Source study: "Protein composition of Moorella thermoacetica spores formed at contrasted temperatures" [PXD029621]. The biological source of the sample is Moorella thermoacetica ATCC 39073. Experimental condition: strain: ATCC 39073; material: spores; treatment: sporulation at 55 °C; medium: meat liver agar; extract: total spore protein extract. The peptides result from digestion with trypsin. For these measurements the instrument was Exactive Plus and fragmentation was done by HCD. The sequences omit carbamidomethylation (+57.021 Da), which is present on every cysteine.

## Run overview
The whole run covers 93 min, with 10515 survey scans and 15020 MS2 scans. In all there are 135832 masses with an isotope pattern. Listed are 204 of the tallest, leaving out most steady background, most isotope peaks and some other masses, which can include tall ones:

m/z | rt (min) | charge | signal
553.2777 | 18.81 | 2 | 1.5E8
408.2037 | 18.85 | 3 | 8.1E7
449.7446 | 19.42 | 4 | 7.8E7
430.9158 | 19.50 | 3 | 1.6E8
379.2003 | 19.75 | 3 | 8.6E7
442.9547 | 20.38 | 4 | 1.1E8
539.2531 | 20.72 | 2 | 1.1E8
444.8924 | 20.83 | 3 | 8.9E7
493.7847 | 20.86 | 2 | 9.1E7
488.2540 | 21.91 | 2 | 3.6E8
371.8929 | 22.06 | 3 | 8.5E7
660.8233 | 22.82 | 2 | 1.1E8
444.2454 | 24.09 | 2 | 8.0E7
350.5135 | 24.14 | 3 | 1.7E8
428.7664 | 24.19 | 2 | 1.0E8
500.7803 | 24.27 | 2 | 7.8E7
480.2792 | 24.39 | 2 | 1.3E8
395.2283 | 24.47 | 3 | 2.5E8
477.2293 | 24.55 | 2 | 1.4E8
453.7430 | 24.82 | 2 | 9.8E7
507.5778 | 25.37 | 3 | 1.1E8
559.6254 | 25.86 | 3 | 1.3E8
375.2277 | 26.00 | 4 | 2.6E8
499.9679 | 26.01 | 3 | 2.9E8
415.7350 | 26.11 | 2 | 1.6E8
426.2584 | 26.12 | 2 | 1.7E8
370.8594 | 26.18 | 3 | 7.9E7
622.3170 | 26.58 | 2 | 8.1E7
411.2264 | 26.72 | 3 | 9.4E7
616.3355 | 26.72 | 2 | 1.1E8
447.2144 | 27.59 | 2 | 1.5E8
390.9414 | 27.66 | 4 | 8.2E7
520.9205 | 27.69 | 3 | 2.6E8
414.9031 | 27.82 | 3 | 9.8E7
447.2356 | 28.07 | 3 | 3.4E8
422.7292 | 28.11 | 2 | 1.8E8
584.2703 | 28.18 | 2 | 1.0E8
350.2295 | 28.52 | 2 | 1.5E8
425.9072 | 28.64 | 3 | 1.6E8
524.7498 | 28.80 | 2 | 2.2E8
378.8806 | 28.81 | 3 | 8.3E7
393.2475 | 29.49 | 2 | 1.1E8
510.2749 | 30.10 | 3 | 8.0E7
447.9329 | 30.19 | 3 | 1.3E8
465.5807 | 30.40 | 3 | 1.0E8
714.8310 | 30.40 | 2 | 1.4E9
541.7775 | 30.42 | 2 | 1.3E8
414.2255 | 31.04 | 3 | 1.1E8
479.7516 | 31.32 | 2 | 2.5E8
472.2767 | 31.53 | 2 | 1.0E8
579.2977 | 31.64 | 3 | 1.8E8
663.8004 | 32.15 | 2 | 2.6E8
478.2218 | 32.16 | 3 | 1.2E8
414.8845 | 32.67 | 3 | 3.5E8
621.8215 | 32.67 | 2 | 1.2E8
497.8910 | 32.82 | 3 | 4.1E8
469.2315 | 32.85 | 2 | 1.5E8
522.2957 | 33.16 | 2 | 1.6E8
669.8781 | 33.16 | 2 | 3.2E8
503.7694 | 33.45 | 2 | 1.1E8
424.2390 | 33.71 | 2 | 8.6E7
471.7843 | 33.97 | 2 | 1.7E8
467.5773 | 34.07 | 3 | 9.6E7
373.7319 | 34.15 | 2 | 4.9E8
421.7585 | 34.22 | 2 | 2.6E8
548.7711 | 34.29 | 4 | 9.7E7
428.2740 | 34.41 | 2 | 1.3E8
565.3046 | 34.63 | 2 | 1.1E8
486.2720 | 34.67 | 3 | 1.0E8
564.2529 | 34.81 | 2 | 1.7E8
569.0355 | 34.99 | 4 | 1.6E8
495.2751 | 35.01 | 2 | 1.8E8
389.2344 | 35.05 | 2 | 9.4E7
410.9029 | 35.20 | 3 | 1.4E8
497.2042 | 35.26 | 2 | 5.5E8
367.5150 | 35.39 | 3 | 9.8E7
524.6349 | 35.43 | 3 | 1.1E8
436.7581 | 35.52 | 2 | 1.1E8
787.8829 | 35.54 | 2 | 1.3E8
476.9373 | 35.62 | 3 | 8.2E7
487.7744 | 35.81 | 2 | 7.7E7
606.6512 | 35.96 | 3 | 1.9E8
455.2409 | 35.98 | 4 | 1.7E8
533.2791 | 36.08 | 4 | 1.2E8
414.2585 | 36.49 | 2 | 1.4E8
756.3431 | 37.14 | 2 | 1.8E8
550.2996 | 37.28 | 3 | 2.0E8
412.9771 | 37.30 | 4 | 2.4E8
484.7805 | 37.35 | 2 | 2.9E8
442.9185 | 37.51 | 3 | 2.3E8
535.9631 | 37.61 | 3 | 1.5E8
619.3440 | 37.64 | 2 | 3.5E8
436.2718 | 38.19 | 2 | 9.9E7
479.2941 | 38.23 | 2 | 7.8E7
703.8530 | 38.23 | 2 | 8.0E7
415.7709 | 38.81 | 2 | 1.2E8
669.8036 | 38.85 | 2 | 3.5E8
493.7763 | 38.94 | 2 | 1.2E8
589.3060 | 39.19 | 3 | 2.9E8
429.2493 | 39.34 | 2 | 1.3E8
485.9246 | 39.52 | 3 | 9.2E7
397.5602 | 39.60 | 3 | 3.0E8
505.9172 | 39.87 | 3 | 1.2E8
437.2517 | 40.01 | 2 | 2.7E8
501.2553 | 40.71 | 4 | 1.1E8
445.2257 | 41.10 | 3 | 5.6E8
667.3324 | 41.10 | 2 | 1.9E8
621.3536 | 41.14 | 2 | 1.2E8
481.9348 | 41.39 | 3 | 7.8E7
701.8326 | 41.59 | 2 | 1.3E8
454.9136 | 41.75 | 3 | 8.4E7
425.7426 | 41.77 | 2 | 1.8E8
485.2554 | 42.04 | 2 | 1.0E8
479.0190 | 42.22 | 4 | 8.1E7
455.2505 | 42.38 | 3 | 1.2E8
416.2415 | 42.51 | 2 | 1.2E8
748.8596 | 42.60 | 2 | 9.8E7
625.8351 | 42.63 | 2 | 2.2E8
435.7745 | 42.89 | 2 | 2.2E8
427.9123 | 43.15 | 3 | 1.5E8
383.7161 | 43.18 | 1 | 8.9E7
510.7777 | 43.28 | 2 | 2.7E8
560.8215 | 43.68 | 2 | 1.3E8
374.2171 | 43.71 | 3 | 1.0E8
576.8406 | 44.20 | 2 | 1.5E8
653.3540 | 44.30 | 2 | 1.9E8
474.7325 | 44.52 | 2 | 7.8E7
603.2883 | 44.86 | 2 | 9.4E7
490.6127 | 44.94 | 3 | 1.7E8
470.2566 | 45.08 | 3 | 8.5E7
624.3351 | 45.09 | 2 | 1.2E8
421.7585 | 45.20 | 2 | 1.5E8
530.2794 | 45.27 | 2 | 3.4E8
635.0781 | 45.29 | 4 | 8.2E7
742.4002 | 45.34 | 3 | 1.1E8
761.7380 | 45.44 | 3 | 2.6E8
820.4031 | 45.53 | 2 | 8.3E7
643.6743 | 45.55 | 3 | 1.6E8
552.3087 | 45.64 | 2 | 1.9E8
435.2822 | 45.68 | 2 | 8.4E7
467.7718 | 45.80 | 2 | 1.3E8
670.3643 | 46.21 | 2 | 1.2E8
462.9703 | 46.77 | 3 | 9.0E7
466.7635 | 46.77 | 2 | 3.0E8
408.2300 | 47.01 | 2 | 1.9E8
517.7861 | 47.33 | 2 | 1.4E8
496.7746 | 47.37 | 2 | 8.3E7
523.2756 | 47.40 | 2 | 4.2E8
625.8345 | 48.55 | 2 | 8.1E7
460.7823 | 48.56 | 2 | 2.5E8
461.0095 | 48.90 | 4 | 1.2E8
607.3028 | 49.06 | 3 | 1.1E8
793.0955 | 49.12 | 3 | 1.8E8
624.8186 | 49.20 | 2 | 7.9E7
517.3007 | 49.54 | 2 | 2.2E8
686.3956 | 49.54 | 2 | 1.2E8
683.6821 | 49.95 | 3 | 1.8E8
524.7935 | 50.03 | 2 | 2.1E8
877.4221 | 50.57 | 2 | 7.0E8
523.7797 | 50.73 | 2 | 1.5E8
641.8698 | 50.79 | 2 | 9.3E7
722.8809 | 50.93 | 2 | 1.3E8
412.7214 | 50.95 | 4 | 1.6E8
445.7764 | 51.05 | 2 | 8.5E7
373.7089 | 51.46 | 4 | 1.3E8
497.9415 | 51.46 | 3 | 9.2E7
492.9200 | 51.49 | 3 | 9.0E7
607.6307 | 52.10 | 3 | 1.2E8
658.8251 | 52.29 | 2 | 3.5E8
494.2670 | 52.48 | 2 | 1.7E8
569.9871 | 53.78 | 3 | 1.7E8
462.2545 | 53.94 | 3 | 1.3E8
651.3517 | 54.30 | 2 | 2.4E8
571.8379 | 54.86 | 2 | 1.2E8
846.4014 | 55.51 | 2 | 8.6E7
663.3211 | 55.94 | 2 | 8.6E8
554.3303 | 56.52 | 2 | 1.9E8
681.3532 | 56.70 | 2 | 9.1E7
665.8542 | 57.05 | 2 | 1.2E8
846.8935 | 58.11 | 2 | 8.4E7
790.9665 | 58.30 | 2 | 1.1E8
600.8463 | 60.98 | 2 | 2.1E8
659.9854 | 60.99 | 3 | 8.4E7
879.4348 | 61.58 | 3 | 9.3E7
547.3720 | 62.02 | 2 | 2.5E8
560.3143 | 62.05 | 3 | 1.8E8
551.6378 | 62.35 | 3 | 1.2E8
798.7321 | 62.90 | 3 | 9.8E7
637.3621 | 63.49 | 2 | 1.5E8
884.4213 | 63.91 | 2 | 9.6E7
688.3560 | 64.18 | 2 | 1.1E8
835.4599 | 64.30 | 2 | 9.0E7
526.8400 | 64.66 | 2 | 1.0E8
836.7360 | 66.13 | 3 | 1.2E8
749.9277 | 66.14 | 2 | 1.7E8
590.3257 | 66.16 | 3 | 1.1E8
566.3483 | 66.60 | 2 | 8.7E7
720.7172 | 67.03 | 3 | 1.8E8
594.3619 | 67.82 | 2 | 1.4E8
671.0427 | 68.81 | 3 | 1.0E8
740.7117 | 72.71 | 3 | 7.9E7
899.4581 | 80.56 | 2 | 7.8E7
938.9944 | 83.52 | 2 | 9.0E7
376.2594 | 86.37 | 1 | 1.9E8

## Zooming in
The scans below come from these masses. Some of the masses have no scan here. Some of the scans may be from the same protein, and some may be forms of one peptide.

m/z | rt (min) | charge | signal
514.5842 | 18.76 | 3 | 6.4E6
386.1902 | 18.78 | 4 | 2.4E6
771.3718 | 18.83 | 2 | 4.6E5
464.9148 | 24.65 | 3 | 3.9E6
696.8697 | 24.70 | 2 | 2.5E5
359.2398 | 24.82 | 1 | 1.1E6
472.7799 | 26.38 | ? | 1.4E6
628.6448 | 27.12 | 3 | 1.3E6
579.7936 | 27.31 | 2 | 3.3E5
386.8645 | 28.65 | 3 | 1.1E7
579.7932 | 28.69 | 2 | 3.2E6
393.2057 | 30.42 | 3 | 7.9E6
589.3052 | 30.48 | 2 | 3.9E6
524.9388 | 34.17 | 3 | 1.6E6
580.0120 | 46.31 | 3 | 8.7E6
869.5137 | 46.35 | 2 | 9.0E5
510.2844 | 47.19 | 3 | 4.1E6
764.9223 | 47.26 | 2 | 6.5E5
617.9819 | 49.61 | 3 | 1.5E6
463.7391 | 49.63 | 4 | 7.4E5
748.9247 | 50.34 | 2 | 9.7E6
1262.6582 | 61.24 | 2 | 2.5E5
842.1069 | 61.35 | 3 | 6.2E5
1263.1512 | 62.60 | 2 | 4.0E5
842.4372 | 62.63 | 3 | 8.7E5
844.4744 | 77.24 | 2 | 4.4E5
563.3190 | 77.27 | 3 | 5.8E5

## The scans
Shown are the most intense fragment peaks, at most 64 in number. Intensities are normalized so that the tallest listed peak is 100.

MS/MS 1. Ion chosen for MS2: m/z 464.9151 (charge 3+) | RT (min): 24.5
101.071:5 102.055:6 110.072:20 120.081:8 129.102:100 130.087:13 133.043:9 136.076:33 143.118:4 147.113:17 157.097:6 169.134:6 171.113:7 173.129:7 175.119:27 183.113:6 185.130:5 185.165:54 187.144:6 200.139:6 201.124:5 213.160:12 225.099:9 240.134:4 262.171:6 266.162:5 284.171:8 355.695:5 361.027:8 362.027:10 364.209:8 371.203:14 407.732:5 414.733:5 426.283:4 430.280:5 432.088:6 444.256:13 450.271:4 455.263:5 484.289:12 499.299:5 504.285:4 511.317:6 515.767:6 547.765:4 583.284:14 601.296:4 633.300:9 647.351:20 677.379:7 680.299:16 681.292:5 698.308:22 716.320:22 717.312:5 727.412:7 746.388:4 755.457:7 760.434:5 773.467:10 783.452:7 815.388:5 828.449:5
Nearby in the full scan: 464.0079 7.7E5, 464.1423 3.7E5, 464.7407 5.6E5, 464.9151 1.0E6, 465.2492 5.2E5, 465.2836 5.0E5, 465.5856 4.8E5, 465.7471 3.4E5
Candidates, best first: {"SKGVTCIYISHK": 0.99}
What each peak is:
101.071 5 ?
102.055 6 ?
110.072 20 imm H
120.081 8 ?
129.102 100 y1-H2O
130.087 13 y1-NH3
133.043 9 imm C(cam)
136.076 33 imm Y
143.118 4 ?
147.113 17 y1
157.097 6 ?
169.134 6 ?
171.113 7 ?
173.129 7 ?
175.119 27 ?
183.113 6 ?
185.130 5 ?
185.165 54 ?
187.144 6 ?
200.139 6 ?
201.124 5 ?
213.160 12 ?
225.099 9 ?
240.134 4 ?
262.171 6 ?
266.162 5 y2-H2O
284.171 8 y2
355.695 5 ?
361.027 8 ?
362.027 10 ?
364.209 8 ?
371.203 14 y3
407.732 5 ?
414.733 5 ?
426.283 4 ?
430.280 5 ?
432.088 6 ?
444.256 13 ?
450.271 4 ?
455.263 5 b5-H2O
484.289 12 y4
499.299 5 ?
504.285 4 ?
511.317 6 ?
515.767 6 ?
547.765 4 ?
583.284 14 ?
601.296 4 ?
633.300 9 b6
647.351 20 y5
677.379 7 ?
680.299 16 ?
681.292 5 ?
698.308 22 ?
716.320 22 ?
717.312 5 ?
727.412 7 ?
746.388 4 b7
755.457 7 ?
760.434 5 y6
773.467 10 ?
783.452 7 ?
815.388 5 ?
828.449 5 ?
Probably mixed in: GVIRPPYK/2 at m/z 465.28, with b2 at 157.097, b4 at 426.283, y4 at 504.285, y6 at 773.467, b7 at 783.452

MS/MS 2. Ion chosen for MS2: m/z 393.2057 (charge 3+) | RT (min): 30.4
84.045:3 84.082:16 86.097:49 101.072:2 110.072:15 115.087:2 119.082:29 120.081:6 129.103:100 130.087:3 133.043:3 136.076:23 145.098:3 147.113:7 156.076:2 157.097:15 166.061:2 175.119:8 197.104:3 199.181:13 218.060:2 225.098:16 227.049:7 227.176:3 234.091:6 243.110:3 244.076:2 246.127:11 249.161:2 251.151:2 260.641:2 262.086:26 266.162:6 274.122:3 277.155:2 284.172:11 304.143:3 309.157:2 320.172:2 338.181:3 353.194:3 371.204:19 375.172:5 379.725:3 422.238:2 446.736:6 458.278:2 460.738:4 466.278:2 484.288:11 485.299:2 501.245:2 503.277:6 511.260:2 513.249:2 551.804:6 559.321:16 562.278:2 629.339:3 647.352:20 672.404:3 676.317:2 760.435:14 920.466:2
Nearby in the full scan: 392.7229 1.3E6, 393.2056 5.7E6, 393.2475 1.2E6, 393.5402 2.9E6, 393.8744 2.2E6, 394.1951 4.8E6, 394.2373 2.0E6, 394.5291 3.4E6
Compared with scan 1, this peptide measures about 215.13 Da lighter. Shared peaks include that scan's y1, y2, y3, y4, y5 and y6.
Candidates, best first: {"GVTCIYISHK": 0.99}
What each peak is:
84.045 3 ?
84.082 16 imm K-NH3
86.097 49 imm L/I
101.072 2 ?
110.072 15 imm H
115.087 2 ?
119.082 29 ?
120.081 6 ?
129.103 100 a2
130.087 3 y1-NH3
133.043 3 imm C(cam)
136.076 23 imm Y
145.098 3 ?
147.113 7 y1
156.076 2 ?
157.097 15 b2
166.061 2 ?
175.119 8 ?
197.104 3 int. SH-CO
199.181 13 ?
218.060 2 ?
225.098 16 int. SH
227.049 7 ?
227.176 3 ?
234.091 6 int. TC-CO
243.110 3 ?
244.076 2 int. TC-H2O
246.127 11 int. CI-CO
249.161 2 int. IY-CO
251.151 2 ?
260.641 2 ?
262.086 26 int. TC
266.162 6 y2-H2O
274.122 3 int. CI
277.155 2 int. IY
284.172 11 y2
304.143 3 ?
309.157 2 ?
320.172 2 int. ISH-H2O
338.181 3 int. ISH
353.194 3 y3-H2O
371.204 19 y3
375.172 5 int. TCI
379.725 3 ?
422.238 2 ?
446.736 6 ?
458.278 2 ?
460.738 4 y7++
466.278 2 y4-H2O
484.288 11 y4
485.299 2 ?
501.245 2 int. YISH
503.277 6 ?
511.260 2 y8++
513.249 2 b5-H2O
551.804 6 ?
559.321 16 ?
562.278 2 ?
629.339 3 y5-H2O
647.352 20 y5
672.404 3 ?
676.317 2 b6-H2O
760.435 14 y6
920.466 2 y7

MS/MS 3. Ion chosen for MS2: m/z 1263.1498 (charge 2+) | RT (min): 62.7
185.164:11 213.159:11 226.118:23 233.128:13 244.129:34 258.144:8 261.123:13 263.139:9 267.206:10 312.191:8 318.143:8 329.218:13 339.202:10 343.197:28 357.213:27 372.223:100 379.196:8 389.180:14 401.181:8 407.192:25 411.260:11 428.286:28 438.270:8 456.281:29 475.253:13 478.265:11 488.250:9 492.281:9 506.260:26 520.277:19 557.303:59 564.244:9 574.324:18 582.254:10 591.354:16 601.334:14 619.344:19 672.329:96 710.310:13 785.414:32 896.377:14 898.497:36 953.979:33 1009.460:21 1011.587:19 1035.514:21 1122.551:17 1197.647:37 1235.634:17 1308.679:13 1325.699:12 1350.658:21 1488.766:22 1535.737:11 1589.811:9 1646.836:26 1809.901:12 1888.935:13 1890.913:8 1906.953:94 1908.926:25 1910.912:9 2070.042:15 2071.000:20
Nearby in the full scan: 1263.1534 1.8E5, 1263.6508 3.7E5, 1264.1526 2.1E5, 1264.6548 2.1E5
Candidates, best first: {"VLSGVYPYGTYQGEILIN[+0.9840]GQPQK": 0.99}
What each peak is:
185.164 11 a2
213.159 11 b2
226.118 23 int. QP
233.128 13 int. YP-CO
244.129 34 int. SGV
258.144 8 y2-NH3
261.123 13 int. YP
263.139 9 int. VY
267.206 10 ?
312.191 8 ?
318.143 8 int. PYG
329.218 13 a4
339.202 10 b4-H2O
343.197 28 ?
357.213 27 b4
372.223 100 y3
379.196 8 ?
389.180 14 ?
401.181 8 ?
407.192 25 int. SGVY
411.260 11 ?
428.286 28 a5
438.270 8 b5-H2O
456.281 29 b5
475.253 13 ?
478.265 11 ?
488.250 9 ?
492.281 9 ?
506.260 26 ?
520.277 19 ?
557.303 59 y5
564.244 9 ?
574.324 18 ?
582.254 10 int. PYGTY
591.354 16 ?
601.334 14 b6-H2O
619.344 19 b6
672.329 96 y6
710.310 13 int. PYGTYQ
785.414 32 y7
896.377 14 ?
898.497 36 y8
953.979 33 y17++
1009.460 21 ?
1011.587 19 y9
1035.514 21 y18++
1122.551 17 ?
1197.647 37 y11
1235.634 17 ?
1308.679 13 y12-NH3
1325.699 12 y12
1350.658 21 ?
1488.766 22 y13
1535.737 11 ?
1589.811 9 y14
1646.836 26 y15
1809.901 12 y16
1888.935 13 y17-H2O
1890.913 8 ?
1906.953 94 y17
1908.926 25 ?
1910.912 9 ?
2070.042 15 ?
2071.000 20 ?

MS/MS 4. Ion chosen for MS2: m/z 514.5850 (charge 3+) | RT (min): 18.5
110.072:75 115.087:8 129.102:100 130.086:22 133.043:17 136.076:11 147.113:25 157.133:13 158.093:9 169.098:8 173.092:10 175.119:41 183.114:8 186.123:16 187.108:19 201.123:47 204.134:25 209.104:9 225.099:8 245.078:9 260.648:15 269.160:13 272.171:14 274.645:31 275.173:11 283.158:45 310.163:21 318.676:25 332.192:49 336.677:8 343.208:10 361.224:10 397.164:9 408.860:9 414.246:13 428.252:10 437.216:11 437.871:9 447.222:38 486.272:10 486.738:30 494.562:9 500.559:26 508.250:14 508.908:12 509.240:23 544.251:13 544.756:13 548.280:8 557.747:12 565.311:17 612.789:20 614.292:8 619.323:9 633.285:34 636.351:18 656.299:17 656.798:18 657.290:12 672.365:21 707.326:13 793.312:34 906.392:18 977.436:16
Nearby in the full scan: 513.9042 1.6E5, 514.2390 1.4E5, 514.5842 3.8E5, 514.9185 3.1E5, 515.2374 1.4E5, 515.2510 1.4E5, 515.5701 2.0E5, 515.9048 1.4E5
Candidates, best first: {"KGEIHALCGEN[+0.9840]GAGK": 0.99}
What each peak is:
110.072 75 imm H
115.087 8 ?
129.102 100 y1-H2O
130.086 22 y1-NH3
133.043 17 imm C(cam)
136.076 11 ?
147.113 25 y1
157.133 13 ?
158.093 9 ?
169.098 8 b2-NH3
173.092 10 ?
175.119 41 ?
183.114 8 ?
186.123 16 b2
187.108 19 y2-NH3
201.123 47 ?
204.134 25 y2
209.104 9 int. HA
225.099 8 ?
245.078 9 int. EN[+0.9840]
260.648 15 ?
269.160 13 ?
272.171 14 ?
274.645 31 b5-NH3++
275.173 11 y3
283.158 45 b5++
310.163 21 b6-NH3++
318.676 25 b6++
332.192 49 y4
336.677 8 ?
343.208 10 ?
361.224 10 ?
397.164 9 y8++
408.860 9 ?
414.246 13 ?
428.252 10 b4
437.216 11 int. GEIH
437.871 9 ?
447.222 38 y5
486.272 10 ?
486.738 30 ?
494.562 9 ?
500.559 26 ?
508.250 14 ?
508.908 12 precursor-NH3+++
509.240 23 ?
544.251 13 ?
544.756 13 ?
548.280 8 b5-NH3
557.747 12 y11++
565.311 17 b5
612.789 20 ?
614.292 8 y12++
619.323 9 b6-NH3
633.285 34 y7
636.351 18 b6
656.299 17 ?
656.798 18 ?
657.290 12 ?
672.365 21 ?
707.326 13 y14++
793.312 34 y8
906.392 18 y9
977.436 16 y10

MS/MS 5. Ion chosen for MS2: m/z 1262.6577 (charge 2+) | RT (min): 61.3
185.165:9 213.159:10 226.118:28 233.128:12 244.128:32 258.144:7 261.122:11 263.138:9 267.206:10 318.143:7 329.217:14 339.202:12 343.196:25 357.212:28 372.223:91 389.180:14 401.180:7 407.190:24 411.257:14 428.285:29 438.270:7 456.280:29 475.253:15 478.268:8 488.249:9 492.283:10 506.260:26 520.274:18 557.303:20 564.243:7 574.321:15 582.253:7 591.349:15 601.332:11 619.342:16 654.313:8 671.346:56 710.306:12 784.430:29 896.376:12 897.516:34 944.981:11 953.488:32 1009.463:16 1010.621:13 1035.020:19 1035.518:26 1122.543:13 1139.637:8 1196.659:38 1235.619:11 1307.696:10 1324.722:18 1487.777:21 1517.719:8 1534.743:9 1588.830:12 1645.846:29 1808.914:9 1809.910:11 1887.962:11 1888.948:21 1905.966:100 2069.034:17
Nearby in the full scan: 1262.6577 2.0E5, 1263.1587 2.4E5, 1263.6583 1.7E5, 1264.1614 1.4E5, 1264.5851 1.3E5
Relative to scan 3, this peptide measures about 0.98 Da lighter. The peaks in common include that scan's b2, b4, b5, b6, y3 and y5. Moved by the same mass: that scan's y6 to 671.346, y7 to 784.430, y8 to 897.516, y11 to 1196.659, y12 to 1324.722.
Candidates, best first: {"VLSGVYPYGTYQGEILINGQPQK": 0.99}
What each peak is:
185.165 9 a2
213.159 10 b2
226.118 28 int. QP
233.128 12 int. YP-CO
244.128 32 int. SGV
258.144 7 y2-NH3
261.122 11 int. YP
263.138 9 int. VY
267.206 10 ?
318.143 7 int. PYG
329.217 14 a4
339.202 12 b4-H2O
343.196 25 ?
357.212 28 b4
372.223 91 y3
389.180 14 ?
401.180 7 ?
407.190 24 int. SGVY
411.257 14 ?
428.285 29 a5
438.270 7 b5-H2O
456.280 29 b5
475.253 15 ?
478.268 8 ?
488.249 9 ?
492.283 10 ?
506.260 26 ?
520.274 18 ?
557.303 20 y5
564.243 7 ?
574.321 15 ?
582.253 7 int. PYGTY
591.349 15 a6
601.332 11 b6-H2O
619.342 16 b6
654.313 8 y6-NH3
671.346 56 y6
710.306 12 ?
784.430 29 y7
896.376 12 ?
897.516 34 y8
944.981 11 y17-NH3++
953.488 32 y17++
1009.463 16 ?
1010.621 13 ?
1035.020 19 y18++
1035.518 26 y18++ isotope
1122.543 13 ?
1139.637 8 y10
1196.659 38 y11
1235.619 11 ?
1307.696 10 y12-NH3
1324.722 18 y12
1487.777 21 y13
1517.719 8 ?
1534.743 9 ?
1588.830 12 y14
1645.846 29 y15
1808.914 9 y16
1809.910 11 y16 isotope
1887.962 11 y17-H2O
1888.948 21 y17-NH3
1905.966 100 y17
2069.034 17 y18

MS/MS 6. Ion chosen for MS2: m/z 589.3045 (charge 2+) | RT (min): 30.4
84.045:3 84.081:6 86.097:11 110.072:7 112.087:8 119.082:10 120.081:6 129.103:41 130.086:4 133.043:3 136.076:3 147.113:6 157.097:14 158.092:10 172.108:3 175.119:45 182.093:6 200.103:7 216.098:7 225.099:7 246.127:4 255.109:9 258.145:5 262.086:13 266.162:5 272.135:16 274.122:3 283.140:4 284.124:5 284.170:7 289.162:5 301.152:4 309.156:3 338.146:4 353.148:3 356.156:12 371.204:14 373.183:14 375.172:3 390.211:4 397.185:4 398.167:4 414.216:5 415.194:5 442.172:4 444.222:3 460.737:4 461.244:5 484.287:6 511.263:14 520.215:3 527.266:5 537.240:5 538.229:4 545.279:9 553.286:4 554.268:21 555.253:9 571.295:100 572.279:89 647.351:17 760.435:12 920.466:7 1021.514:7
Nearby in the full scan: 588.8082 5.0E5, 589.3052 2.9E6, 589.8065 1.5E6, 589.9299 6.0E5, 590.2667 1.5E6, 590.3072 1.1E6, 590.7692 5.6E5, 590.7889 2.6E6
The same neutral mass as scan 2, in a different charge state and at about the same time. The peaks in common include scan 2's y2, y3, y4, y5, y6, y7, y7++ and y8++.
Candidates, best first: {"GVTCIYISHK": 0.99}
What each peak is:
84.045 3 ?
84.081 6 imm K-NH3
86.097 11 imm L/I
110.072 7 imm H
112.087 8 ?
119.082 10 ?
120.081 6 ?
129.103 41 a2
130.086 4 y1-NH3
133.043 3 imm C(cam)
136.076 3 imm Y
147.113 6 y1
157.097 14 b2
158.092 10 ?
172.108 3 ?
175.119 45 ?
182.093 6 ?
200.103 7 ?
216.098 7 ?
225.099 7 ?
246.127 4 ?
255.109 9 ?
258.145 5 b3
262.086 13 ?
266.162 5 y2-H2O
272.135 16 ?
274.122 3 ?
283.140 4 ?
284.124 5 ?
284.170 7 y2
289.162 5 ?
301.152 4 ?
309.156 3 ?
338.146 4 ?
353.148 3 ?
356.156 12 ?
371.204 14 y3
373.183 14 ?
375.172 3 int. TCI
390.211 4 ?
397.185 4 ?
398.167 4 ?
414.216 5 ?
415.194 5 ?
442.172 4 ?
444.222 3 ?
460.737 4 y7++
461.244 5 ?
484.287 6 y4
511.263 14 y8++
520.215 3 ?
527.266 5 ?
537.240 5 ?
538.229 4 int. TCIY
545.279 9 ?
553.286 4 ?
554.268 21 ?
555.253 9 ?
571.295 100 ?
572.279 89 ?
647.351 17 y5
760.435 12 y6
920.466 7 y7
1021.514 7 y8

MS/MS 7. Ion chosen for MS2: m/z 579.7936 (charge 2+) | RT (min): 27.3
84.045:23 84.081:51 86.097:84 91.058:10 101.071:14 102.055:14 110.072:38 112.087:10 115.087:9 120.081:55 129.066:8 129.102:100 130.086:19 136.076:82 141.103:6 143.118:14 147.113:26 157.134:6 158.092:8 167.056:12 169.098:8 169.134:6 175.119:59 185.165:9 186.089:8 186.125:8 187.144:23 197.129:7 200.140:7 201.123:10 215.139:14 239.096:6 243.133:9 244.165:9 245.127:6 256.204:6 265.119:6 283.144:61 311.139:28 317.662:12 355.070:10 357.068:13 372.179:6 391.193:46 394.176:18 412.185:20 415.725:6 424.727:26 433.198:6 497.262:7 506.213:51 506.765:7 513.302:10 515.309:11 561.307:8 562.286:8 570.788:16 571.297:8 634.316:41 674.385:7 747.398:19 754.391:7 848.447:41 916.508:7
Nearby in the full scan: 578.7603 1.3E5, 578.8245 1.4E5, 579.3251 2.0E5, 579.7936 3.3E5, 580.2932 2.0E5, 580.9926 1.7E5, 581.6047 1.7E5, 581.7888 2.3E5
Candidates, best first: {"FYTIKDSER": 0.99}
What each peak is:
84.045 23 imm E-H2O
84.081 51 imm K-NH3
86.097 84 imm L/I
91.058 10 ?
101.071 14 ?
102.055 14 imm E
110.072 38 ?
112.087 10 imm R-NH3
115.087 9 ?
120.081 55 imm F
129.066 8 ?
129.102 100 ?
130.086 19 ?
136.076 82 imm Y
141.103 6 ?
143.118 14 ?
147.113 26 ?
157.134 6 ?
158.092 8 y1-NH3
167.056 12 ?
169.098 8 ?
169.134 6 ?
175.119 59 y1
185.165 9 ?
186.089 8 ?
186.125 8 ?
187.144 23 int. TI-CO
197.129 7 int. TI-H2O
200.140 7 ?
201.123 10 ?
215.139 14 int. TI
239.096 6 ?
243.133 9 ?
244.165 9 ?
245.127 6 ?
256.204 6 ?
265.119 6 int. YT
283.144 61 a2
311.139 28 b2
317.662 12 y5++
355.070 10 ?
357.068 13 ?
372.179 6 ?
391.193 46 y3
394.176 18 b3-H2O
412.185 20 b3
415.725 6 y7-H2O++
424.727 26 y7++
433.198 6 ?
497.262 7 ?
506.213 51 ?
506.765 7 ?
513.302 10 ?
515.309 11 ?
561.307 8 ?
562.286 8 ?
570.788 16 precursor-H2O++
571.297 8 ?
634.316 41 y5
674.385 7 ?
747.398 19 y6
754.391 7 ?
848.447 41 y7
916.508 7 ?

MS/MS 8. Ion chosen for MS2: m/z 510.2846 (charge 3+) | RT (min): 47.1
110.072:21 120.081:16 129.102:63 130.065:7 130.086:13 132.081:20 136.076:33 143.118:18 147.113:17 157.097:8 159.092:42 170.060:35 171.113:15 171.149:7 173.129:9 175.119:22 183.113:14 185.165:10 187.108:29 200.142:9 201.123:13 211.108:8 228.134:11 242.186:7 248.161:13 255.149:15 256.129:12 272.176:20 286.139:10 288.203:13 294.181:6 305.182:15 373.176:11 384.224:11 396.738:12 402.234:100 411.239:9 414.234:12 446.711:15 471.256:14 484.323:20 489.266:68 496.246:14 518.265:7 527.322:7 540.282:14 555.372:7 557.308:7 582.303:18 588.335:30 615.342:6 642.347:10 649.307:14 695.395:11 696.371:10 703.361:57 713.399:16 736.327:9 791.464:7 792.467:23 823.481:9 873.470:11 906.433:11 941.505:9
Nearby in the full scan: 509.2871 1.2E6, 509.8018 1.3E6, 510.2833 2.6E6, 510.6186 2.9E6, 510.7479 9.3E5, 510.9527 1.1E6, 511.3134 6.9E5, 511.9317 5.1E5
Candidates, best first: {"WLKEVGLDVSPGTK": 0.99}
What each peak is:
110.072 21 ?
120.081 16 ?
129.102 63 y1-H2O
130.065 7 ?
130.086 13 y1-NH3
132.081 20 ?
136.076 33 ?
143.118 18 int. GL-CO
147.113 17 y1
157.097 8 int. VG
159.092 42 imm W
170.060 35 ?
171.113 15 int. GL
171.149 7 ?
173.129 9 ?
175.119 22 ?
183.113 14 ?
185.165 10 ?
187.108 29 int. VS
200.142 9 ?
201.123 13 ?
211.108 8 ?
228.134 11 ?
242.186 7 int. LK
248.161 13 y2
255.149 15 ?
256.129 12 int. PGT
272.176 20 a2
286.139 10 int. EVG
288.203 13 ?
294.181 6 ?
305.182 15 y3
373.176 11 ?
384.224 11 y4-H2O
396.738 12 ?
402.234 100 y4
411.239 9 b3-NH3
414.234 12 int. KEVG
446.711 15 ?
471.256 14 b8++
484.323 20 ?
489.266 68 y5
496.246 14 ?
518.265 7 ?
527.322 7 ?
540.282 14 b4-NH3
555.372 7 ?
557.308 7 b4
582.303 18 ?
588.335 30 y6
615.342 6 y12++
642.347 10 ?
649.307 14 ?
695.395 11 ?
696.371 10 b6-NH3
703.361 57 y7
713.399 16 b6
736.327 9 ?
791.464 7 ?
792.467 23 ?
823.481 9 ?
873.470 11 y9
906.433 11 ?
941.505 9 b8

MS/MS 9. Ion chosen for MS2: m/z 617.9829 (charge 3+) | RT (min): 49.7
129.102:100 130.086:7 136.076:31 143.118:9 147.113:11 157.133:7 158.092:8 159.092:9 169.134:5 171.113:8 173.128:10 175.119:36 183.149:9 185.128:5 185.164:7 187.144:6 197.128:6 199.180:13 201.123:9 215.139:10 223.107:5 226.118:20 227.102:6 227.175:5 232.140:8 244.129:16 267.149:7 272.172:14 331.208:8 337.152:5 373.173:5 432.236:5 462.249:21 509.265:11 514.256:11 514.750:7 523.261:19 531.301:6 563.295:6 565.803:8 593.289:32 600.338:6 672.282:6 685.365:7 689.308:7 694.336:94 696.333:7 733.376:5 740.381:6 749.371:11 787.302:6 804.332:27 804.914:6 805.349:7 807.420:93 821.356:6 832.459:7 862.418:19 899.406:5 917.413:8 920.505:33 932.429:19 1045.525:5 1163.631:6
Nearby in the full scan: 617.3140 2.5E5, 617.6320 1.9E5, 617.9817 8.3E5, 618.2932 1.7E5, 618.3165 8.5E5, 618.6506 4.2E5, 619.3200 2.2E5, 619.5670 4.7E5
Candidates, best first: {"KDETSQDKIITMMVGR": 0.99}
What each peak is:
129.102 100 ?
130.086 7 ?
136.076 31 ?
143.118 9 ?
147.113 11 ?
157.133 7 ?
158.092 8 y1-NH3
159.092 9 ?
169.134 5 ?
171.113 8 ?
173.128 10 ?
175.119 36 y1
183.149 9 ?
185.128 5 ?
185.164 7 ?
187.144 6 int. IT-CO
197.128 6 int. IT-H2O
199.180 13 int. II-CO
201.123 9 ?
215.139 10 int. IT
223.107 5 ?
226.118 20 b2-H2O
227.102 6 b2-NH3
227.175 5 int. II
232.140 8 y2
244.129 16 b2
267.149 7 ?
272.172 14 ?
331.208 8 y3
337.152 5 ?
373.173 5 b3
432.236 5 ?
462.249 21 y4
509.265 11 ?
514.256 11 b9-H2O++
514.750 7 b9-NH3++
523.261 19 b9++
531.301 6 ?
563.295 6 ?
565.803 8 ?
593.289 32 y5
600.338 6 ?
672.282 6 b6-NH3
685.365 7 ?
689.308 7 b6
694.336 94 y6
696.333 7 ?
733.376 5 ?
740.381 6 y13++
749.371 11 ?
787.302 6 b7-NH3
804.332 27 b7
804.914 6 y14++
805.349 7 ?
807.420 93 y7
821.356 6 ?
832.459 7 ?
862.418 19 y15++
899.406 5 ?
917.413 8 ?
920.505 33 y8
932.429 19 b8
1045.525 5 ?
1163.631 6 y10

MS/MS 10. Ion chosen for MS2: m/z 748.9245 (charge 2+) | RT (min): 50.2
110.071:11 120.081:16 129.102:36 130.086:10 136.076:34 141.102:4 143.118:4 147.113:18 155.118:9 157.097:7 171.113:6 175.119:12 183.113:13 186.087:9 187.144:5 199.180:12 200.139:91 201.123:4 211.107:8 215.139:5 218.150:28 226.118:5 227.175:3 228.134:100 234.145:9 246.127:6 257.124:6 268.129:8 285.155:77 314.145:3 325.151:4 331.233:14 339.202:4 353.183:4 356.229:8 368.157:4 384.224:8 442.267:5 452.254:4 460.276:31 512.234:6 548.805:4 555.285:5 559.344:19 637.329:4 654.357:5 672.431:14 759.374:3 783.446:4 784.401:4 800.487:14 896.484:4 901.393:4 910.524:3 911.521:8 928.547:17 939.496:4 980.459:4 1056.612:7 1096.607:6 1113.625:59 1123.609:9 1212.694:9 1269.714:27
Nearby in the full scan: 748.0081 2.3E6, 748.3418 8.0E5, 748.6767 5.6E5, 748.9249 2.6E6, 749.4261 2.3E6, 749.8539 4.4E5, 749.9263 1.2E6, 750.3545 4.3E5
Candidates, best first: {"NLGVGQQQLVEIAK": 0.99}
What each peak is:
110.071 11 ?
120.081 16 ?
129.102 36 y1-H2O
130.086 10 y1-NH3
136.076 34 ?
141.102 4 ?
143.118 4 int. LG-CO
147.113 18 y1
155.118 9 ?
157.097 7 int. GV
171.113 6 int. LG
175.119 12 ?
183.113 13 ?
186.087 9 int. GQ
187.144 5 ?
199.180 12 ?
200.139 91 a2
201.123 4 y2-NH3
211.107 8 b2-NH3
215.139 5 ?
218.150 28 y2
226.118 5 ?
227.175 3 ?
228.134 100 b2
234.145 9 ?
246.127 6 ?
257.124 6 int. QQ
268.129 8 b3-NH3
285.155 77 b3
314.145 3 int. GQQ
325.151 4 ?
331.233 14 y3
339.202 4 ?
353.183 4 ?
356.229 8 a4
368.157 4 ?
384.224 8 b4
442.267 5 y4-H2O
452.254 4 ?
460.276 31 y4
512.234 6 ?
548.805 4 y10-NH3++
555.285 5 ?
559.344 19 y5
637.329 4 ?
654.357 5 ?
672.431 14 y6
759.374 3 ?
783.446 4 ?
784.401 4 ?
800.487 14 y7
896.484 4 ?
901.393 4 ?
910.524 3 ?
911.521 8 y8-NH3
928.547 17 y8
939.496 4 ?
980.459 4 ?
1056.612 7 y9
1096.607 6 y10-NH3
1113.625 59 y10
1123.609 9 ?
1212.694 9 y11
1269.714 27 y12

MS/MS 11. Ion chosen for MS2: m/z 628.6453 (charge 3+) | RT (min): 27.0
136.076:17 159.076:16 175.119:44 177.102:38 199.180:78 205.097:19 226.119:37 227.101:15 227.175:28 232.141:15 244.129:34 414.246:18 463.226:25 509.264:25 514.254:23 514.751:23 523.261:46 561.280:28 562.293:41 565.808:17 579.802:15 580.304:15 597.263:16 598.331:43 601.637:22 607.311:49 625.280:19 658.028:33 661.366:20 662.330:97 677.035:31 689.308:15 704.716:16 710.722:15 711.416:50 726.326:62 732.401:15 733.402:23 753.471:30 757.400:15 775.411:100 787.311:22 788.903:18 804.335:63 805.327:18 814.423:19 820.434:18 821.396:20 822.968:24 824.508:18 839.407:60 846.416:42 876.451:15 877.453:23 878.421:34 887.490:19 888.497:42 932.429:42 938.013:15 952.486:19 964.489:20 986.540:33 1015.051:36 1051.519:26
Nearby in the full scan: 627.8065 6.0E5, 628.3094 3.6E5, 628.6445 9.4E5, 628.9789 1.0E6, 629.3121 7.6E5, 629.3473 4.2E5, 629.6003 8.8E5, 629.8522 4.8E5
Against scan 9, this peptide measures about 31.99 Da heavier. Shared peaks include that scan's b2, b6, b7, b8, b9++, y1 and y2. Shifted by that mass, divided by the ion's charge: that scan's y5 to 625.280, y6 to 726.326, y7 to 839.407, y8 to 952.486, y15++ to 878.421.
Candidates, best first: {"KDETSQDKIITM[+15.9949]M[+15.9949]VGR": 0.99}
What each peak is:
136.076 17 ?
159.076 16 ?
175.119 44 y1
177.102 38 ?
199.180 78 ?
205.097 19 ?
226.119 37 b2-H2O
227.101 15 b2-NH3
227.175 28 ?
232.141 15 y2
244.129 34 b2
414.246 18 y4-CH4SO
463.226 25 ?
509.264 25 ?
514.254 23 b9-H2O++
514.751 23 b9-NH3++
523.261 46 b9++
561.280 28 y5-CH4SO
562.293 41 ?
565.808 17 ?
579.802 15 b10++
580.304 15 b10++ isotope
597.263 16 ?
598.331 43 ?
601.637 22 ?
607.311 49 precursor-CH4SO+++
625.280 19 y5
658.028 33 ?
661.366 20 ?
662.330 97 y6-CH4SO
677.035 31 ?
689.308 15 b6
704.716 16 ?
710.722 15 ?
711.416 50 ?
726.326 62 y6
732.401 15 ?
733.402 23 ?
753.471 30 ?
757.400 15 ?
775.411 100 y7-CH4SO
787.311 22 b7-NH3
788.903 18 ?
804.335 63 b7
805.327 18 ?
814.423 19 ?
820.434 18 ?
821.396 20 y7-H2O
822.968 24 ?
824.508 18 ?
839.407 60 y7
846.416 42 y15-CH4SO++
876.451 15 ?
877.453 23 ?
878.421 34 y15++
887.490 19 ?
888.497 42 y8-CH4SO
932.429 42 b8
938.013 15 ?
952.486 19 y8
964.489 20 ?
986.540 33 ?
1015.051 36 ?
1051.519 26 ?

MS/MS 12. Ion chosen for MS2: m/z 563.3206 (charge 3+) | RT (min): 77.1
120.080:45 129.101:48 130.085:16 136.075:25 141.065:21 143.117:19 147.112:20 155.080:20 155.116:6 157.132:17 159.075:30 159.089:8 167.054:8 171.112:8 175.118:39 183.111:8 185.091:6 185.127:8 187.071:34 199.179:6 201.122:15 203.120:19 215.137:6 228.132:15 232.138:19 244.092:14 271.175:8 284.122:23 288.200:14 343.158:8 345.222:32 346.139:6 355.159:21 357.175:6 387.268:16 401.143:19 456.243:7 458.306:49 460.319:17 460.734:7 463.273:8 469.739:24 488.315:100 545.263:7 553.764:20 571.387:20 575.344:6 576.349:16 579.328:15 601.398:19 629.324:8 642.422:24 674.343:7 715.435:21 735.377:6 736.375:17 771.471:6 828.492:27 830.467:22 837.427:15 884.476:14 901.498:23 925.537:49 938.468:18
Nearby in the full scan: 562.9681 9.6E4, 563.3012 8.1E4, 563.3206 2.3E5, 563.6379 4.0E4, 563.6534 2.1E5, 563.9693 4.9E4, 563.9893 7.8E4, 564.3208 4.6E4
Candidates, best first: {"LNEVFAIADNITVLR": 0.90}
What each peak is:
120.080 45 imm F
129.101 48 ?
130.085 16 ?
136.075 25 ?
141.065 21 ?
143.117 19 ?
147.112 20 ?
155.080 20 ?
155.116 6 ?
157.132 17 ?
159.075 30 ?
159.089 8 ?
167.054 8 ?
171.112 8 ?
175.118 39 y1
183.111 8 ?
185.091 6 ?
185.127 8 ?
187.071 34 ?
199.179 6 ?
201.122 15 ?
203.120 19 ?
215.137 6 ?
228.132 15 b2
232.138 19 ?
244.092 14 ?
271.175 8 y2-NH3
284.122 23 ?
288.200 14 y2
343.158 8 int. NEV
345.222 32 ?
346.139 6 ?
355.159 21 ?
357.175 6 b3
387.268 16 y3
401.143 19 ?
456.243 7 b4
458.306 49 ?
460.319 17 ?
460.734 7 ?
463.273 8 ?
469.739 24 ?
488.315 100 y4
545.263 7 ?
553.764 20 ?
571.387 20 ?
575.344 6 ?
576.349 16 ?
579.328 15 ?
601.398 19 y5
629.324 8 ?
642.422 24 ?
674.343 7 b6
715.435 21 y6
735.377 6 ?
736.375 17 ?
771.471 6 ?
828.492 27 ?
830.467 22 y7
837.427 15 ?
884.476 14 y8-NH3
901.498 23 y8
925.537 49 ?
938.468 18 ?

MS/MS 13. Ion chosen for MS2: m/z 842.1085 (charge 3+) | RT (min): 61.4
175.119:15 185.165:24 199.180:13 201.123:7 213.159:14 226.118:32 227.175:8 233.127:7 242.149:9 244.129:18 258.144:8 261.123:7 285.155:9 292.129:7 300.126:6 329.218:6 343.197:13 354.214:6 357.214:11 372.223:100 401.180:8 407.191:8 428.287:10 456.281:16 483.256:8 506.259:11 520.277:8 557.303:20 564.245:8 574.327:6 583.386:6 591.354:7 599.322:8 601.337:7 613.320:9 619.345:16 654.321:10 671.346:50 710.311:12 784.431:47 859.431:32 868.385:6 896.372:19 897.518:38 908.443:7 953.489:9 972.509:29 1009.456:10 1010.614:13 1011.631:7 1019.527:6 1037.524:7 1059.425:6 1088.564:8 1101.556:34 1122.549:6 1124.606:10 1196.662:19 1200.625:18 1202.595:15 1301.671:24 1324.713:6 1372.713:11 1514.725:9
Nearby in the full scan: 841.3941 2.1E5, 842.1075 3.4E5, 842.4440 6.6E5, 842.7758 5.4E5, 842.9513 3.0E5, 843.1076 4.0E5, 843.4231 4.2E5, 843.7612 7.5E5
Same neutral mass as scan 5, at another charge and at about the same time. The peaks in common include scan 5's y3, y5, y6, y7, y8, y11, y12 and y17++.
Candidates, best first: {"VLSGVYPYGTYQGEILINGQPQK": 0.99}
What each peak is:
175.119 15 ?
185.165 24 a2
199.180 13 int. IL-CO
201.123 7 int. LS
213.159 14 b2
226.118 32 int. QP
227.175 8 int. IL
233.127 7 int. YP-CO
242.149 9 ?
244.129 18 int. SGV
258.144 8 y2-NH3
261.123 7 int. YP
285.155 9 int. ING
292.129 7 int. YQ
300.126 6 ?
329.218 6 a4
343.197 13 ?
354.214 6 y3-H2O
357.214 11 b4
372.223 100 y3
401.180 8 ?
407.191 8 int. SGVY
428.287 10 a5
456.281 16 b5
483.256 8 y4-NH3
506.259 11 ?
520.277 8 ?
557.303 20 y5
564.245 8 ?
574.327 6 ?
583.386 6 ?
591.354 7 a6
599.322 8 ?
601.337 7 b6-H2O
613.320 9 ?
619.345 16 b6
654.321 10 y6-NH3
671.346 50 y6
710.311 12 int. PYGTYQ
784.431 47 y7
859.431 32 ?
868.385 6 ?
896.372 19 ?
897.518 38 y8
908.443 7 ?
953.489 9 y17++
972.509 29 ?
1009.456 10 ?
1010.614 13 ?
1011.631 7 ?
1019.527 6 b10-H2O
1037.524 7 b10
1059.425 6 ?
1088.564 8 ?
1101.556 34 ?
1122.549 6 ?
1124.606 10 ?
1196.662 19 y11
1200.625 18 ?
1202.595 15 ?
1301.671 24 ?
1324.713 6 y12
1372.713 11 ?
1514.725 9 b14

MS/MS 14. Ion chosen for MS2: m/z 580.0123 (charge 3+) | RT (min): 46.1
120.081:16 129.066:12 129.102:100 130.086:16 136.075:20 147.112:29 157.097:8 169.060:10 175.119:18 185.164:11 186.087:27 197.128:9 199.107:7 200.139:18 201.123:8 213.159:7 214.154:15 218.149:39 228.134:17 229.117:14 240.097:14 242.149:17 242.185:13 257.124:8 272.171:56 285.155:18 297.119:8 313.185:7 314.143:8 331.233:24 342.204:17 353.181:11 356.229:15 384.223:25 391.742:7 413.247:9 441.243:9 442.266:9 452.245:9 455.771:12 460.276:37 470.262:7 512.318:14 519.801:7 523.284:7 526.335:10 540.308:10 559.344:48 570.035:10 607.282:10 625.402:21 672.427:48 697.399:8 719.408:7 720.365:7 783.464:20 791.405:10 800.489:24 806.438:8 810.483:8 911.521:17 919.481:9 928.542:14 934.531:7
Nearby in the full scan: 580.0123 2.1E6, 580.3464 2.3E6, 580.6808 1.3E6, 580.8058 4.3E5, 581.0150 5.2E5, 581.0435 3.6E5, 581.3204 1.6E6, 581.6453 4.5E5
Compared with scan 10, this peptide measures about 241.18 Da heavier. The peaks in common include that scan's y1, y2, y3, y4, y5, y6, y7 and y8. Moved by the same mass: scan 10's b3 to 526.335 (b5 here), b4 to 625.402 (b6 here).
Candidates, best first: {"IKNLGVGQQQLVEIAK": 0.99}
What each peak is:
120.081 16 ?
129.066 12 ?
129.102 100 y1-H2O
130.086 16 y1-NH3
136.075 20 ?
147.112 29 y1
157.097 8 int. GV
169.060 10 ?
175.119 18 ?
185.164 11 int. LV-CO
186.087 27 int. GQ
197.128 9 ?
199.107 7 ?
200.139 18 y2-H2O
201.123 8 y2-NH3
213.159 7 int. LV
214.154 15 int. QL-CO
218.149 39 y2
228.134 17 int. NL
229.117 14 int. VE
240.097 14 ?
242.149 17 int. QL
242.185 13 b2
257.124 8 int. QQ
272.171 56 ?
285.155 18 int. NLG
297.119 8 ?
313.185 7 ?
314.143 8 int. GQQ
331.233 24 y3
342.204 17 int. LVE
353.181 11 ?
356.229 15 b3
384.223 25 int. NLGV
391.742 7 y7-H2O++
413.247 9 int. KNLG
441.243 9 ?
442.266 9 y4-H2O
452.245 9 ?
455.771 12 y8-H2O++
460.276 37 y4
470.262 7 int. QLVE
512.318 14 ?
519.801 7 y9-H2O++
523.284 7 ?
526.335 10 b5
540.308 10 ?
559.344 48 y5
570.035 10 ?
607.282 10 ?
625.402 21 b6
672.427 48 y6
697.399 8 ?
719.408 7 ?
720.365 7 ?
783.464 20 y7-NH3
791.405 10 ?
800.489 24 y7
806.438 8 ?
810.483 8 b8
911.521 17 y8-NH3
919.481 9 ?
928.542 14 y8
934.531 7 ?

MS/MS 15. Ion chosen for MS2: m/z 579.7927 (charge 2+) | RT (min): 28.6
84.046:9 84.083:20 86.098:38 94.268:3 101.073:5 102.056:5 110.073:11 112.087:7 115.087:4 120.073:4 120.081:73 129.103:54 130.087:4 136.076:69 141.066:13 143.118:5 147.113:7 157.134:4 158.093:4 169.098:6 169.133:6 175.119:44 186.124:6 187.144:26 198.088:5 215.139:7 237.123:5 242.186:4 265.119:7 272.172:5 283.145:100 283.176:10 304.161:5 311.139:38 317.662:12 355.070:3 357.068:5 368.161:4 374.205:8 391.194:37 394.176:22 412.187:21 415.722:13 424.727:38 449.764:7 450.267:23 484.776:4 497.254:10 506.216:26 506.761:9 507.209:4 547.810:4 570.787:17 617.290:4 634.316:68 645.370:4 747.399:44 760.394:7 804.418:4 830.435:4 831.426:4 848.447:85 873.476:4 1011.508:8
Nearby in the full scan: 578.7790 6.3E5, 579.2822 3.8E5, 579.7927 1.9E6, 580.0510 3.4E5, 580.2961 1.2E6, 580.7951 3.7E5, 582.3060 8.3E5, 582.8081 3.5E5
Same precursor as scan 7. Recurring here: scan 7's b3, y1, y3, y5, y5++, y6, y7 and y7++.
Candidates, best first: {"FYTIKDSER": 0.99}
What each peak is:
84.046 9 ?
84.083 20 ?
86.098 38 imm L/I
94.268 3 ?
101.073 5 ?
102.056 5 imm E
110.073 11 ?
112.087 7 imm R-NH3
115.087 4 ?
120.073 4 ?
120.081 73 imm F
129.103 54 ?
130.087 4 ?
136.076 69 imm Y
141.066 13 ?
143.118 5 ?
147.113 7 ?
157.134 4 ?
158.093 4 y1-NH3
169.098 6 ?
169.133 6 ?
175.119 44 y1
186.124 6 ?
187.144 26 int. TI-CO
198.088 5 ?
215.139 7 int. TI
237.123 5 int. YT-CO
242.186 4 int. IK
265.119 7 int. YT
272.172 5 ?
283.145 100 a2
283.176 10 ?
304.161 5 y2
311.139 38 b2
317.662 12 y5++
355.070 3 ?
357.068 5 ?
368.161 4 ?
374.205 8 y6++
391.194 37 y3
394.176 22 b3-H2O
412.187 21 b3
415.722 13 y7-H2O++
424.727 38 y7++
449.764 7 ?
450.267 23 ?
484.776 4 ?
497.254 10 y8-H2O++
506.216 26 y4
506.761 9 ?
507.209 4 ?
547.810 4 ?
570.787 17 precursor-H2O++
617.290 4 y5-NH3
634.316 68 y5
645.370 4 ?
747.399 44 y6
760.394 7 ?
804.418 4 ?
830.435 4 y7-H2O
831.426 4 y7-NH3
848.447 85 y7
873.476 4 ?
1011.508 8 y8

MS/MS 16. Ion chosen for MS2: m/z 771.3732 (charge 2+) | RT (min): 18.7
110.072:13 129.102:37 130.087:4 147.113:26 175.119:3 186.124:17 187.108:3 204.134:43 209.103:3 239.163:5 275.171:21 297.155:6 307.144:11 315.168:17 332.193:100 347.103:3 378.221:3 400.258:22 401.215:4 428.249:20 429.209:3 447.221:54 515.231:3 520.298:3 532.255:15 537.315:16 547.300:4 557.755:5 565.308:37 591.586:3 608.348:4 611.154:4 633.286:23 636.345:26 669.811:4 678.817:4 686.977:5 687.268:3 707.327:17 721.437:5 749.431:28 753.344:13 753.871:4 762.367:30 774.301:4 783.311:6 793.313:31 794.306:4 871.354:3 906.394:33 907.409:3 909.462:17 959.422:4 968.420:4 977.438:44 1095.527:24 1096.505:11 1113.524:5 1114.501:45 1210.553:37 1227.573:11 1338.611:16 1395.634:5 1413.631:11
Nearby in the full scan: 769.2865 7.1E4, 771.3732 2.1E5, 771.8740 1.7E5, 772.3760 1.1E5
Same neutral mass as scan 4, in a different charge state and at about the same time. The peaks in common include scan 4's y4, y5, y7, y8, y9, y10, y11++ and y14++.
Candidates, best first: {"KGEIHALCGEN[+0.9840]GAGK": 0.99}
What each peak is:
110.072 13 imm H
129.102 37 y1-H2O
130.087 4 y1-NH3
147.113 26 y1
175.119 3 ?
186.124 17 b2
187.108 3 y2-NH3
204.134 43 y2
209.103 3 int. HA
239.163 5 ?
275.171 21 y3
297.155 6 b3-H2O
307.144 11 ?
315.168 17 b3
332.193 100 y4
347.103 3 int. CGE
378.221 3 ?
400.258 22 a4
401.215 4 ?
428.249 20 b4
429.209 3 ?
447.221 54 y5
515.231 3 ?
520.298 3 ?
532.255 15 ?
537.315 16 a5
547.300 4 b5-H2O
557.755 5 y11++
565.308 37 b5
591.586 3 ?
608.348 4 a6
611.154 4 ?
633.286 23 y7
636.345 26 b6
669.811 4 b13++
678.817 4 y13++
686.977 5 ?
687.268 3 ?
707.327 17 y14++
721.437 5 a7
749.431 28 b7
753.344 13 ?
753.871 4 ?
762.367 30 precursor-H2O++
774.301 4 ?
783.311 6 ?
793.313 31 y8
794.306 4 ?
871.354 3 ?
906.394 33 y9
907.409 3 ?
909.462 17 b8
959.422 4 y10-H2O
968.420 4 ?
977.438 44 y10
1095.527 24 b10
1096.505 11 ?
1113.524 5 ?
1114.501 45 y11
1210.553 37 b11
1227.573 11 y12
1338.611 16 b13
1395.634 5 b14
1413.631 11 y14

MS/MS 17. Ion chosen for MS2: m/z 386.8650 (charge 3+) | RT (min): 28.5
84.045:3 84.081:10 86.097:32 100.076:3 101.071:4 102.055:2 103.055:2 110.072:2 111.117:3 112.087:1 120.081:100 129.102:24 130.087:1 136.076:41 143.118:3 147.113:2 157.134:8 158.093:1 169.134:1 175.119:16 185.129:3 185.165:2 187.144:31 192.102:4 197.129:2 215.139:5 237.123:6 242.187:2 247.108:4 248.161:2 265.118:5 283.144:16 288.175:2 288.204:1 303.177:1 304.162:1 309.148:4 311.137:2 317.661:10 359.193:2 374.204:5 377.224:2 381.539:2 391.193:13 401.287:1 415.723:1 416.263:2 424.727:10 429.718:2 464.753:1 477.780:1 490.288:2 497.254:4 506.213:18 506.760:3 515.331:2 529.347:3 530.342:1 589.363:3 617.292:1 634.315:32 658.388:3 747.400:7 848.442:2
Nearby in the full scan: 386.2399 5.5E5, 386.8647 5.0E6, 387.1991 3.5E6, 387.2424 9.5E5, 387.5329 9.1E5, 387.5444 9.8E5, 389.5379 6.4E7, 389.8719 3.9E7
The same neutral mass as scan 7, at another charge. Recurring here: that scan's b2, y1, y3, y5, y5++, y6, y7 and y7++.
Candidates, best first: {"FYTIKDSER": 0.99}
What each peak is:
84.045 3 imm E-H2O
84.081 10 imm K-NH3
86.097 32 imm L/I
100.076 3 ?
101.071 4 ?
102.055 2 imm E
103.055 2 ?
110.072 2 ?
111.117 3 ?
112.087 1 imm R-NH3
120.081 100 imm F
129.102 24 ?
130.087 1 ?
136.076 41 imm Y
143.118 3 ?
147.113 2 ?
157.134 8 ?
158.093 1 y1-NH3
169.134 1 ?
175.119 16 y1
185.129 3 ?
185.165 2 ?
187.144 31 int. TI-CO
192.102 4 ?
197.129 2 int. TI-H2O
215.139 5 int. TI
237.123 6 int. YT-CO
242.187 2 int. IK
247.108 4 int. YT-H2O
248.161 2 ?
265.118 5 int. YT
283.144 16 a2
288.175 2 ?
288.204 1 ?
303.177 1 ?
304.162 1 y2
309.148 4 y5-NH3++
311.137 2 b2
317.661 10 y5++
359.193 2 ?
374.204 5 y6++
377.224 2 ?
381.539 2 ?
391.193 13 y3
401.287 1 ?
415.723 1 y7-H2O++
416.263 2 ?
424.727 10 y7++
429.718 2 ?
464.753 1 ?
477.780 1 ?
490.288 2 ?
497.254 4 y8-H2O++
506.213 18 ?
506.760 3 ?
515.331 2 ?
529.347 3 ?
530.342 1 ?
589.363 3 ?
617.292 1 y5-NH3
634.315 32 y5
658.388 3 ?
747.400 7 y6
848.442 2 y7

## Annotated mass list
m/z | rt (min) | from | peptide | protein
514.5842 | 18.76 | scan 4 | KGEIHALCGEN[+0.9840]GAGK | xylG
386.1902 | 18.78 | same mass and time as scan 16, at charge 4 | KGEIHALCGEN[+0.9840]GAGK | xylG
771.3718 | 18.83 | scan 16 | KGEIHALCGEN[+0.9840]GAGK | xylG
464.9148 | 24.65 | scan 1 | SKGVTCIYISHK | xylG
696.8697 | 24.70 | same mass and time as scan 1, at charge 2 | SKGVTCIYISHK | xylG
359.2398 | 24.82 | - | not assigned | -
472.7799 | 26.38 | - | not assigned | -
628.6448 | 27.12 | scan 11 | KDETSQDKIITM[+15.9949]M[+15.9949]VGR | xylG
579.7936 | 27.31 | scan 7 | FYTIKDSER | xylG
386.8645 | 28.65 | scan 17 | FYTIKDSER | xylG
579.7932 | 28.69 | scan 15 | FYTIKDSER | xylG
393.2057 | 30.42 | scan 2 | GVTCIYISHK | xylG
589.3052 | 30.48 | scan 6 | GVTCIYISHK | xylG
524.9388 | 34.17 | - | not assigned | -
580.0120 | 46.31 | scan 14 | IKNLGVGQQQLVEIAK | xylG
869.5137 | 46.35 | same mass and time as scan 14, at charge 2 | IKNLGVGQQQLVEIAK | xylG
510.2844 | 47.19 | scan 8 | WLKEVGLDVSPGTK | xylG
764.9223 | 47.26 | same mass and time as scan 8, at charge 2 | WLKEVGLDVSPGTK | xylG
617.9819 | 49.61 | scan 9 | KDETSQDKIITMMVGR | xylG
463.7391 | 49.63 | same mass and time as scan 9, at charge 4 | KDETSQDKIITMMVGR | xylG
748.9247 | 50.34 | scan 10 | NLGVGQQQLVEIAK | xylG
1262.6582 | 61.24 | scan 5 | VLSGVYPYGTYQGEILINGQPQK | xylG
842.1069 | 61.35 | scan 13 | VLSGVYPYGTYQGEILINGQPQK | xylG
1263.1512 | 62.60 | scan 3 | VLSGVYPYGTYQGEILIN[+0.9840]GQPQK | xylG
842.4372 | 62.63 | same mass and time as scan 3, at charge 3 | VLSGVYPYGTYQGEILIN[+0.9840]GQPQK | xylG
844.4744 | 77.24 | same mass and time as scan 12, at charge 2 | LNEVFAIADNITVLR | xylG
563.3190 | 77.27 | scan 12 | LNEVFAIADNITVLR | xylG

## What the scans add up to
- Scans 1, 2, 3, 4, 5, 6, 7, 8, 9, 10, 11, 12, 13, 14, 15, 16 and 17: 10 peptides of Xylose import ATP-binding protein XylG (xylG, Q2RGX2). These scans cover residues 30-44, 50-81, 127-156, 191-217 and 227-242 of its 504 residues.